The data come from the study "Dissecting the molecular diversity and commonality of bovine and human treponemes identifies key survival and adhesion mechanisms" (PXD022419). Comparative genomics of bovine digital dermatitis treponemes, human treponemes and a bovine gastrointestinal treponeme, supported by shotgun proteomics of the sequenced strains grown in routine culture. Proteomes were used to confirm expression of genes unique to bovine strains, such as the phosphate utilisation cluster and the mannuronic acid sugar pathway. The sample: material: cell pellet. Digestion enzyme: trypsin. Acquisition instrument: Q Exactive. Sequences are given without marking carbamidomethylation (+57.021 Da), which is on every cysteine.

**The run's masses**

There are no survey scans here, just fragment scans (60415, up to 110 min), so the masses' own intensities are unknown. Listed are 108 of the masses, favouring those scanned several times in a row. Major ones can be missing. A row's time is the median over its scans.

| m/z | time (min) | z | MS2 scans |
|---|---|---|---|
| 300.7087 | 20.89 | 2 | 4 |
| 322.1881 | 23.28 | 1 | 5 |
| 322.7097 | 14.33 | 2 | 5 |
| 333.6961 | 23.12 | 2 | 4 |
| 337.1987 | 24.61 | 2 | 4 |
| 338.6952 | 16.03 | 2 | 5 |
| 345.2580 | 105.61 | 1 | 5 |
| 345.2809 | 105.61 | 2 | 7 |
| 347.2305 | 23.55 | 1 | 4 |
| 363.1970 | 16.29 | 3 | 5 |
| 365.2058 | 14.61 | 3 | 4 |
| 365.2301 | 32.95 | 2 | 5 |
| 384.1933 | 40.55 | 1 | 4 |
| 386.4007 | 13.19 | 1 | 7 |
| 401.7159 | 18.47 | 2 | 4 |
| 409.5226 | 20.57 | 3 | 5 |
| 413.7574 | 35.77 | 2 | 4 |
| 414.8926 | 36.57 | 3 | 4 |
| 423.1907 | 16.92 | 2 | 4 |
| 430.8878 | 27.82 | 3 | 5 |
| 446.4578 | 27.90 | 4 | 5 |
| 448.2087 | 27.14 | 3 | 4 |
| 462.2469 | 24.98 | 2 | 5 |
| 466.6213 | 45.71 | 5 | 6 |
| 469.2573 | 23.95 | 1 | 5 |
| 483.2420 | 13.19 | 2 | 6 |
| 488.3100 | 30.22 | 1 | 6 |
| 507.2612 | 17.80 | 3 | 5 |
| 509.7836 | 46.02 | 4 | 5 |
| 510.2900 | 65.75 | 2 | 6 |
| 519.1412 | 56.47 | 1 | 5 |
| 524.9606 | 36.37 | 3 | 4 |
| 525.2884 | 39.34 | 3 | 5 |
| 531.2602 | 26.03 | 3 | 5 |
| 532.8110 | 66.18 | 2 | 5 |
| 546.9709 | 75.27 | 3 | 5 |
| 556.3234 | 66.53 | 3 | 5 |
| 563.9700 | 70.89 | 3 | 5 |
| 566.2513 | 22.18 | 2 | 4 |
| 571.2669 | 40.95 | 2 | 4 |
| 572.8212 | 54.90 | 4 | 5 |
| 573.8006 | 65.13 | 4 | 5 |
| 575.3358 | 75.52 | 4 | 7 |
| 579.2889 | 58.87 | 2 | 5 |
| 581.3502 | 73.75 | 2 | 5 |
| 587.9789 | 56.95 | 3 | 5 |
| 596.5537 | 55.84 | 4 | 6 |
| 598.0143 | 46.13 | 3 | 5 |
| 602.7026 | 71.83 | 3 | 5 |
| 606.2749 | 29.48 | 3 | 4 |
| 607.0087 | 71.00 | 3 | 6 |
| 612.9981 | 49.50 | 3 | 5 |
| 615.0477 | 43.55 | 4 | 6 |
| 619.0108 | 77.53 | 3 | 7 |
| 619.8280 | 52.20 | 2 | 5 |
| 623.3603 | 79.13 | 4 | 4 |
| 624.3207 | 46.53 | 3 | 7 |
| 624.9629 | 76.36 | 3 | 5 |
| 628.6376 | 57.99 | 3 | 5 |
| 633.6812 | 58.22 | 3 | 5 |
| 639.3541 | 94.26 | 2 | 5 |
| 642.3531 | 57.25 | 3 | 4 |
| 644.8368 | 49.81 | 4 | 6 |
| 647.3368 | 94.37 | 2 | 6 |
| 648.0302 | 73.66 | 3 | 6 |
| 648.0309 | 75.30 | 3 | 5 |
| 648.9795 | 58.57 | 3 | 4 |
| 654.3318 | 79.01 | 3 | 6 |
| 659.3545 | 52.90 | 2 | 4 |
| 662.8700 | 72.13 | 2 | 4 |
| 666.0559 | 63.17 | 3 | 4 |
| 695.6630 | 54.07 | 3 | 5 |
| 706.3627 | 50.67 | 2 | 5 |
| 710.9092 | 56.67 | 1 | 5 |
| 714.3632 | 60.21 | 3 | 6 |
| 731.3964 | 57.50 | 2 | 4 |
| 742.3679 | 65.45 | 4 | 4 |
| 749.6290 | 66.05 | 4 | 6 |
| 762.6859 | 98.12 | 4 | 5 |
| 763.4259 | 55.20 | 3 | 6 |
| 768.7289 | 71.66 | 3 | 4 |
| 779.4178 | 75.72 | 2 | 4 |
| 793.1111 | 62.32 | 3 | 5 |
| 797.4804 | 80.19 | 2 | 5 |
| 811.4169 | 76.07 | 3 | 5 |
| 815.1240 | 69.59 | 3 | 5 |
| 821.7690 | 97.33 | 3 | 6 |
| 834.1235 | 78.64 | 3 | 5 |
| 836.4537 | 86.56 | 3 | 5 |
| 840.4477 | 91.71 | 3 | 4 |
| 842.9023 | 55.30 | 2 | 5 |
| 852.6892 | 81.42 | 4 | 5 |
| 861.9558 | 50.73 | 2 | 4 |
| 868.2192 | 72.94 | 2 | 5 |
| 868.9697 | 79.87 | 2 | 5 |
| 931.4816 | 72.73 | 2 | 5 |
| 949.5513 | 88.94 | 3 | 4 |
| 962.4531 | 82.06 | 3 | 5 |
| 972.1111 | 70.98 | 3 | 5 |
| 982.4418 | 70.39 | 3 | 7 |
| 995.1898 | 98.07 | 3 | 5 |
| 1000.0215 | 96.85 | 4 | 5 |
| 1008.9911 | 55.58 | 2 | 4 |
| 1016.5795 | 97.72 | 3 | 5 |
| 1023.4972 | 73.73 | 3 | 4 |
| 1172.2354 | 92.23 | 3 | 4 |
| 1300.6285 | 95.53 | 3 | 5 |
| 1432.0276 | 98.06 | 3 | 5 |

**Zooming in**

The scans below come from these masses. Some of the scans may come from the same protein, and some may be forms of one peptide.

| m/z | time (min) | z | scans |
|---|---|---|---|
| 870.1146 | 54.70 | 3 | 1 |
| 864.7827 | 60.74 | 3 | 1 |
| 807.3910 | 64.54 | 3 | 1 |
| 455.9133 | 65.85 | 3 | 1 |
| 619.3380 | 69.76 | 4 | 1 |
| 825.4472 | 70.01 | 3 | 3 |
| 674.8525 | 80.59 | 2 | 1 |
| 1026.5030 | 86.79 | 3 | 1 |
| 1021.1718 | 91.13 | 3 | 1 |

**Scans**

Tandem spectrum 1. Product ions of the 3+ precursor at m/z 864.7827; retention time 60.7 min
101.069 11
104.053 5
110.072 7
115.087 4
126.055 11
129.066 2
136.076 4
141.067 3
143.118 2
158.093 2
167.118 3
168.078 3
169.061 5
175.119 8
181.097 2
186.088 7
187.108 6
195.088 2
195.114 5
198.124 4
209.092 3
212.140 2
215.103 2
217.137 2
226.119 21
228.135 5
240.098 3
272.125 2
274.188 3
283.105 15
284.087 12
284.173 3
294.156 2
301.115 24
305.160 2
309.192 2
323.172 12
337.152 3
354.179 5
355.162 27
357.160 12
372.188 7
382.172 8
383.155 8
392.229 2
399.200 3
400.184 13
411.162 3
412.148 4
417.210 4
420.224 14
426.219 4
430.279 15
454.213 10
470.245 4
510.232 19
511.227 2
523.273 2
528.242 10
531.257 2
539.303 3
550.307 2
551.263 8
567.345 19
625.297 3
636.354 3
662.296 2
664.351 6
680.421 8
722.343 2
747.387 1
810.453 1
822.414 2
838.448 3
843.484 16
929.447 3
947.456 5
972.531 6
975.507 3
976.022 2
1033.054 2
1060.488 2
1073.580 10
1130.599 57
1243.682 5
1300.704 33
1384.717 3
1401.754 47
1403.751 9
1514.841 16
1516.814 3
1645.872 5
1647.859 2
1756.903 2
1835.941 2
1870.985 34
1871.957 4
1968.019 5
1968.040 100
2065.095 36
Proposed sequence: QGDVQPPPQMITGIGTEYIHGVVR
Reliability: 0.99
Could also be: nothing close
From: Chemotaxis protein CheW (cheW, A0A0B7GQA5, Treponema phagedenis)
Marked peaks: 101.069 a1; 104.053 imm M; 110.072 imm H; 136.076 imm Y; 158.093 a2; 167.118 int. PP-CO; 168.078 b2-H2O; 169.061 b2-NH3; 175.119 y1; 186.088 b2; 187.108 int. DV-CO; 195.088 int. HG; 195.114 int. PP; 198.124 int. QP-CO; 215.103 int. DV; 226.119 int. QP; 228.135 int. VQ; 272.125 int. GDV; 274.188 y2; 283.105 b3-H2O; 284.087 b3-NH3; 284.173 y5²⁺; 294.156 int. HGV; 301.115 b3; 323.172 int. QPP; 357.160 int. PQM; 372.188 a4; 382.172 b4-H2O; 383.155 b4-NH3; 400.184 b4; 420.224 int. QPPP; 430.279 y4; 454.213 int. PPQM; 470.245 int. PQMI; 510.232 b5-H2O; 528.242 b5; 550.307 y5-NH3; 551.263 int. PPPQM; 625.297 b6; 664.351 int. PPPQMI; 680.421 y6; 722.343 b7; 843.484 y7; 929.447 b9-H2O; 947.456 b9; 972.531 y8; 1033.054 y19²⁺; 1060.488 b10-H2O; 1073.580 y9; 1130.599 y10; 1243.682 y11; 1300.704 y12; 1384.717 y13-NH3; 1401.754 y13; 1514.841 y14; 1645.872 y15; 1756.903 y16-NH3; 1870.985 y17; 1968.040 y18; 2065.095 y19

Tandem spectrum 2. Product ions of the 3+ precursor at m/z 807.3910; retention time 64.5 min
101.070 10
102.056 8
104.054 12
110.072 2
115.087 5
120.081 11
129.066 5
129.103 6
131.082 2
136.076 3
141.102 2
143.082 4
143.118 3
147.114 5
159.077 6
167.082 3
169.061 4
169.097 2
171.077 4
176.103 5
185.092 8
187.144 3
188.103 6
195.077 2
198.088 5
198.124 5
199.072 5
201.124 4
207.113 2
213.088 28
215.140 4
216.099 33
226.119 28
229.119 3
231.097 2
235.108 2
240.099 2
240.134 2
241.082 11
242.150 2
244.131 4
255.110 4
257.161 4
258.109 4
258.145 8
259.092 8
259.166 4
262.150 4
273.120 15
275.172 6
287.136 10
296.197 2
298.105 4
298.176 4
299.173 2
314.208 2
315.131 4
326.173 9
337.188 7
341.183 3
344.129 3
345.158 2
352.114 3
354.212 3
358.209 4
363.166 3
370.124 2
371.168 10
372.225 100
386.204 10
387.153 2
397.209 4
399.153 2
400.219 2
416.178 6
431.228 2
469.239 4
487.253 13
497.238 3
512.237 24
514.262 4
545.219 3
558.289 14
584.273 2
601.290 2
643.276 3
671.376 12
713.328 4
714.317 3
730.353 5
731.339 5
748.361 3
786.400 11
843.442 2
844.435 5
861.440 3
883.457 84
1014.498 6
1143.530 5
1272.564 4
Proposed sequence: none found
Several fragments fit a peptide of similar m/z: NTGIQSFITGQEEMPDIADPQK (3+, m/z 807.06): 147.114 y1; 216.099 b2; 273.120 b3; 275.172 y2; 372.225 y3; 386.204 b4; 487.253 y4; 514.262 b5; 558.289 y5; 601.290 b6; 671.376 y6; 748.361 b7; 786.400 y7; 883.457 y8; 1014.498 y9; 1143.530 y10

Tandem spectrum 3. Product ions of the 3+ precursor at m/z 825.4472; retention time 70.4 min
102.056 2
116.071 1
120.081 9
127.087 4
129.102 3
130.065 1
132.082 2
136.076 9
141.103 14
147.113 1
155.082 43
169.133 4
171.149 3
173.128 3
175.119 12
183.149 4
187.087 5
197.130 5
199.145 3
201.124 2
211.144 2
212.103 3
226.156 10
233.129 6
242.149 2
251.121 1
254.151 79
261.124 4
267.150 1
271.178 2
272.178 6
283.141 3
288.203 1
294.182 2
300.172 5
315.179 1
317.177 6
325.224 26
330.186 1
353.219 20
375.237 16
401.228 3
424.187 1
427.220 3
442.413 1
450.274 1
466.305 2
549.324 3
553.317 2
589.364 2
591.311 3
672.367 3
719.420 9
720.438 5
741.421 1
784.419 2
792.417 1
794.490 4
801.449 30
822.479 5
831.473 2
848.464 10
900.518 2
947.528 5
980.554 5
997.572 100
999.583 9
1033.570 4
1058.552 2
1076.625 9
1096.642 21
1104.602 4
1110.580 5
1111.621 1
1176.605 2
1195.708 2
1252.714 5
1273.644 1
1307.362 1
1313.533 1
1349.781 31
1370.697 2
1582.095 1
Proposed sequence: IQDVRPIPNAPYYVEGIFNLR
Reliability: 0.90
Could also be: nothing close
From: Chemotaxis protein CheW (cheW, A0A0B7GQA5, Treponema phagedenis)
Marked peaks: 102.056 imm E; 120.081 imm F; 136.076 imm Y; 175.119 y1; 242.149 b2; 271.178 y2-NH3; 288.203 y2; 549.324 y4; 719.420 y6; 794.490 a7; 822.479 b7; 848.464 y7; 947.528 y8; 1033.570 b9; 1104.602 b10; 1110.580 y9; 1273.644 y10; 1370.697 y11

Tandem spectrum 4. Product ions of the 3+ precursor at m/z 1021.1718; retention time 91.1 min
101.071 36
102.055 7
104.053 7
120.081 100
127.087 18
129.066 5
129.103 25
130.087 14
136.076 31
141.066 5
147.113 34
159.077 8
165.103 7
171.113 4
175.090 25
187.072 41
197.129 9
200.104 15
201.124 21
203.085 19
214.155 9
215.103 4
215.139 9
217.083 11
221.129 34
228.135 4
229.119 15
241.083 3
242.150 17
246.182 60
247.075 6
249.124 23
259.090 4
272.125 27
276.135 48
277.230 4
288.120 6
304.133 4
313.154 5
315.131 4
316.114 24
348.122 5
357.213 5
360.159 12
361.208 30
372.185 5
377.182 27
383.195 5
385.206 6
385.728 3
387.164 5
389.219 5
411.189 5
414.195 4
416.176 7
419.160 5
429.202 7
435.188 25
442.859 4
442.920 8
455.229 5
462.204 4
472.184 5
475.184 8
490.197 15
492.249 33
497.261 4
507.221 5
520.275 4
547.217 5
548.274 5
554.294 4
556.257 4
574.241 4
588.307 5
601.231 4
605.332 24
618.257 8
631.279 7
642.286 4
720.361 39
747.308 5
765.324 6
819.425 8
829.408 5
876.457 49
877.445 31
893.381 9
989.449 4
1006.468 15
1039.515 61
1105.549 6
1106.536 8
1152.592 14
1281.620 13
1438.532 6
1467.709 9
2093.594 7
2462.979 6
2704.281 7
Proposed sequence: AMTDAQFQLVTFQLGEELYGVDIMDVK
Reliability: 0.99
Could also be: nothing close
From: Chemotaxis protein CheW (cheW, A0A0B7GQA5, Treponema phagedenis)
Marked peaks: 101.071 imm Q; 102.055 imm E; 104.053 imm M; 120.081 imm F; 129.103 y1-H2O; 130.087 y1-NH3; 136.076 imm Y; 147.113 y1; 159.077 int. DA-CO; 171.113 int. LG; 175.090 a2; 187.072 int. DA; 200.104 int. AQ; 201.124 int. VT; 203.085 b2; 214.155 int. QL-CO; 215.103 int. VD; 217.083 int. TD; 221.129 int. TF-CO; 229.119 int. DI; 242.150 int. QL; 246.182 y2; 247.075 int. MD; 249.124 int. TF; 272.125 int. GVD; 276.135 a3; 288.120 int. TDA; 304.133 b3; 315.131 int. DAQ; 316.114 int. GEE; 348.122 int. MTD; 360.159 int. DIM; 361.208 y3; 377.182 int. TFQ; 385.206 int. GVDI; 389.219 int. FQL; 416.176 int. TDAQ; 419.160 b4; 429.202 int. LGEE; 435.188 int. YGVD; 462.204 a5; 472.184 b5-H2O; 475.184 int. DIMD; 490.197 b5; 492.249 y4; 588.307 y5-NH3; 601.231 b6-NH3; 605.332 y5; 618.257 b6; 720.361 y6; 747.308 b7-H2O; 765.324 b7; 819.425 y7; 876.457 y8; 893.381 b8; 989.449 b9-NH3; 1006.468 b9; 1039.515 y9; 1152.592 y10; 1467.709 y13

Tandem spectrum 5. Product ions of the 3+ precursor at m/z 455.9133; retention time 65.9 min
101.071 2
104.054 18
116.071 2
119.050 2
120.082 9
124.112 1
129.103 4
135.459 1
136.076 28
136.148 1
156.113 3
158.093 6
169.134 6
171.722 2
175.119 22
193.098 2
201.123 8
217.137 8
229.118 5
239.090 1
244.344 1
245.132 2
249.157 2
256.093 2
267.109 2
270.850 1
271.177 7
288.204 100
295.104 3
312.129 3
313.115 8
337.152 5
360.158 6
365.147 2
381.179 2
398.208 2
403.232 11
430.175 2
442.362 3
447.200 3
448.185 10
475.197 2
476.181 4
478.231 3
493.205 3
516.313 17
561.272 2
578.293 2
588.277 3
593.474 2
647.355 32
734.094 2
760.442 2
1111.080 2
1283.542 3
Proposed sequence: QGSGYLIMLDIR
Reliability: 0.99
Could also be: nothing close
From: Chemotaxis protein CheW (cheW, A0A0B7GQA5, Treponema phagedenis)
Marked peaks: 101.071 a1; 104.054 imm M; 136.076 imm Y; 158.093 a2; 175.119 y1; 201.123 int. LD-CO; 217.137 int. IM-CO; 229.118 int. LD; 245.132 int. IM; 256.093 b3-NH3; 271.177 y2-NH3; 288.204 y2; 312.129 b4-H2O; 313.115 b4-NH3; 360.158 int. MLD; 365.147 int. GSGY; 403.232 y3; 475.197 b5-H2O; 476.181 b5-NH3; 493.205 b5; 516.313 y4; 588.277 b6-H2O; 647.355 y5; 760.442 y6

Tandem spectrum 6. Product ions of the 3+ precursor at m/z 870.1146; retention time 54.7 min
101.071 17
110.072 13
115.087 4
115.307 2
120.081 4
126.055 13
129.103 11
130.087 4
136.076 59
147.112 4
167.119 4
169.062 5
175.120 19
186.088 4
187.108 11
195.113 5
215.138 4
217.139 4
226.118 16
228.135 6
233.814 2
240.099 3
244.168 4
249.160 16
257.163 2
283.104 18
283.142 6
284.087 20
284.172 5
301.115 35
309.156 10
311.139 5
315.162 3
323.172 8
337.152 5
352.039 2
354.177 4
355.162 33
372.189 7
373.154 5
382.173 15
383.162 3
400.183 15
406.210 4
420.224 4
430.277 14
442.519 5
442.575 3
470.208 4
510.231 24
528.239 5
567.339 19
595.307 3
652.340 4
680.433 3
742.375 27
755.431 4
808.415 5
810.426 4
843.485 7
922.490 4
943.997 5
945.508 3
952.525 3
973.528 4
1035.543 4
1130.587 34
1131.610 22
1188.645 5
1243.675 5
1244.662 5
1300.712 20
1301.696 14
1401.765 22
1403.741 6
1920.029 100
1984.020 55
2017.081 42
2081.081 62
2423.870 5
Relative to scan 1, this peptide measures about 16.00 Da heavier. Recurring here: that scan's y4, y5²⁺, y6, y7, y10, y11, y12 and y13. Moved by the same mass: that scan's y18 to 1984.020, y19 to 2081.081.
Proposed sequence: QGDVQPPPQM[+15.9949]ITGIGTEYIHGVVR
Reliability: 0.99
Could also be: nothing close
From: Chemotaxis protein CheW (cheW, A0A0B7GQA5, Treponema phagedenis)
Marked peaks: 101.071 a1; 110.072 imm H; 136.076 imm Y; 167.119 int. PP-CO; 169.062 b2-NH3; 175.120 y1; 186.088 b2; 195.113 int. PP; 215.138 int. IT; 226.118 int. QP; 228.135 int. VQ; 257.163 y2-NH3; 283.104 b3-H2O; 284.087 b3-NH3; 284.172 y5²⁺; 301.115 b3; 323.172 int. QPP; 372.189 a4; 373.154 int. PQM[+15.9949]; 382.173 b4-H2O; 383.162 b4-NH3; 400.183 b4; 420.224 int. QPPP; 430.277 y4; 470.208 int. PPQM[+15.9949]; 510.231 b5-H2O; 528.239 b5; 567.339 y5; 680.433 y6; 808.415 y22³⁺; 843.485 y7; 943.997 y17²⁺; 1130.587 y10; 1243.675 y11; 1300.712 y12; 1401.765 y13; 1920.029 y18-CH4SO; 1984.020 y18; 2017.081 y19-CH4SO; 2081.081 y19

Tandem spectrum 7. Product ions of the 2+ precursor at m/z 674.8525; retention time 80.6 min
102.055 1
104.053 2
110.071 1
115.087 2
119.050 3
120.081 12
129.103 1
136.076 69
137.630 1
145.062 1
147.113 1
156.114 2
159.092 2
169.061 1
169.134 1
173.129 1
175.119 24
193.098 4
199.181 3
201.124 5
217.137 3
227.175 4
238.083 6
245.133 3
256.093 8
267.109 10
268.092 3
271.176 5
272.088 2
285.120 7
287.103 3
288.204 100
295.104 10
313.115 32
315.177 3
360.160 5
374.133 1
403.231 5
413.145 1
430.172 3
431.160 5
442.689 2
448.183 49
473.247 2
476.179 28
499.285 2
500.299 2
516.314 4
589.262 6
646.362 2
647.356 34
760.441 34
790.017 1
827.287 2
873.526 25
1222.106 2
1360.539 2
Against scan 5, the neutral mass is about 17.03 Da lighter. The peaks in common include that scan's y1, y2, y3, y4, y5 and y6. Moved by the same mass: scan 5's b5 to 476.179.
Proposed sequence: [-17.0265]-QGSGYLIMLDIR
Reliability: 0.99
Could also be: nothing close
From: Chemotaxis protein CheW (cheW, A0A0B7GQA5, Treponema phagedenis)
Marked peaks: 104.053 imm M; 136.076 imm Y; 145.062 int. GS; 169.061 b2; 175.119 y1; 199.181 int. LI-CO; 217.137 int. IM-CO; 227.175 int. LI; 238.083 b3-H2O; 245.133 int. IM; 256.093 b3; 271.176 y2-NH3; 285.120 a4; 288.204 y2; 295.104 b4-H2O; 313.115 b4; 360.160 int. MLD; 403.231 y3; 448.183 a5; 473.247 int. IMLD; 476.179 b5; 499.285 y4-NH3; 516.314 y4; 589.262 b6; 647.356 y5; 760.441 y6; 873.526 y7

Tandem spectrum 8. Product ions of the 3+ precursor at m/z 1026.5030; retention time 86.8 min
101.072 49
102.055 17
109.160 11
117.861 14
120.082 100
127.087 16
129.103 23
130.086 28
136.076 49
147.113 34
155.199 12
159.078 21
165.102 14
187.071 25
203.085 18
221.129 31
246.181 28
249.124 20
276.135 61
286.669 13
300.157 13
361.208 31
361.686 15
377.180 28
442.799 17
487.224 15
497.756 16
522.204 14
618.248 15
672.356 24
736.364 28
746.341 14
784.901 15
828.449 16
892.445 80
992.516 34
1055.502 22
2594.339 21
Compared with scan 4, the neutral mass is about 15.99 Da heavier. The peaks in common include that scan's b2, b6, y1, y2 and y3. Moved by the same mass: scan 4's y6 to 736.364, y8 to 892.445, y9 to 1055.502.
Proposed sequence: AMTDAQFQLVTFQLGEELYGVDIM[+15.9949]DVK
Reliability: 0.90
Could also be: nothing close
From: Chemotaxis protein CheW (cheW, A0A0B7GQA5, Treponema phagedenis)
Marked peaks: 101.072 imm Q; 102.055 imm E; 120.082 imm F; 129.103 y1-H2O; 130.086 y1-NH3; 136.076 imm Y; 147.113 y1; 159.078 int. DA-CO; 187.071 int. DA; 203.085 b2; 221.129 int. TF-CO; 246.181 y2; 249.124 int. TF; 276.135 a3; 300.157 int. LGE; 361.208 y3; 377.180 int. TFQ; 618.248 b6; 672.356 y6-CH4SO; 736.364 y6; 828.449 y8-CH4SO; 892.445 y8; 1055.502 y9

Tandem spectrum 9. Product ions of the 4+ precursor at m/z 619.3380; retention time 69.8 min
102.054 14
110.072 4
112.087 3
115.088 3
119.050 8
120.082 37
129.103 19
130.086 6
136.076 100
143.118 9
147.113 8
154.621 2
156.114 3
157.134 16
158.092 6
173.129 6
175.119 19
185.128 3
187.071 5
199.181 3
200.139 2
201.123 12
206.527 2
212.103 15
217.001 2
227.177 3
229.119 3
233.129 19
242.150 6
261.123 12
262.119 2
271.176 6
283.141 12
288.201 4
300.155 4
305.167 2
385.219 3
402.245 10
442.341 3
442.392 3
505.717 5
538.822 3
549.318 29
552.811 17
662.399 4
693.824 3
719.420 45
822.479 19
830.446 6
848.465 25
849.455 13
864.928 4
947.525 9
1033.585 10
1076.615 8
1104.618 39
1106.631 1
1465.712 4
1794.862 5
The same neutral mass as scan 3, in a different charge state. Shared peaks include scan 3's b9, b10, y1, y2, y4, y6, y7 and y8.
Proposed sequence: IQDVRPIPNAPYYVEGIFNLR
Reliability: 0.99
Could also be: nothing close
From: Chemotaxis protein CheW (cheW, A0A0B7GQA5, Treponema phagedenis)
Marked peaks: 102.054 imm E; 112.087 imm R-NH3; 120.082 imm F; 136.076 imm Y; 158.092 y1-NH3; 175.119 y1; 187.071 int. EG; 201.123 int. VE-CO; 212.103 int. PN; 229.119 int. VE; 233.129 int. PY-CO; 242.150 b2; 261.123 int. PY; 262.119 int. FN; 271.176 y2-NH3; 283.141 int. PNA; 288.201 y2; 300.155 int. EGI; 385.219 y3-NH3; 402.245 y3; 549.318 y4; 552.811 b10²⁺; 662.399 y5; 719.420 y6; 822.479 b7; 830.446 y7-H2O; 848.465 y7; 947.525 y8; 1033.585 b9; 1076.615 a10; 1104.618 b10

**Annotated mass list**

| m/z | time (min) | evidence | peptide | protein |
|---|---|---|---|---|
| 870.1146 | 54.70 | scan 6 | QGDVQPPPQM[+15.9949]ITGIGTEYIHGVVR | cheW |
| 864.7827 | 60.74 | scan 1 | QGDVQPPPQMITGIGTEYIHGVVR | cheW |
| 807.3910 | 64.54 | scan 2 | not assigned | - |
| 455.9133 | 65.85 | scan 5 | QGSGYLIMLDIR | cheW |
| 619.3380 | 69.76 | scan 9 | IQDVRPIPNAPYYVEGIFNLR | cheW |
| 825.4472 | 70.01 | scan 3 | IQDVRPIPNAPYYVEGIFNLR | cheW |
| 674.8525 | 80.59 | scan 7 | [-17.0265]-QGSGYLIMLDIR | cheW |
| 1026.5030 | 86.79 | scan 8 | AMTDAQFQLVTFQLGEELYGVDIM[+15.9949]DVK | cheW |
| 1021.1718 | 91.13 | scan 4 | AMTDAQFQLVTFQLGEELYGVDIMDVK | cheW |

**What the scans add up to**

- Scans 1, 3, 4, 5, 6, 7, 8 and 9: 4 peptides of Chemotaxis protein CheW (cheW, A0A0B7GQA5, Treponema phagedenis). These scans cover residues 2-28, 33-53 and 108-143 of its 157 residues.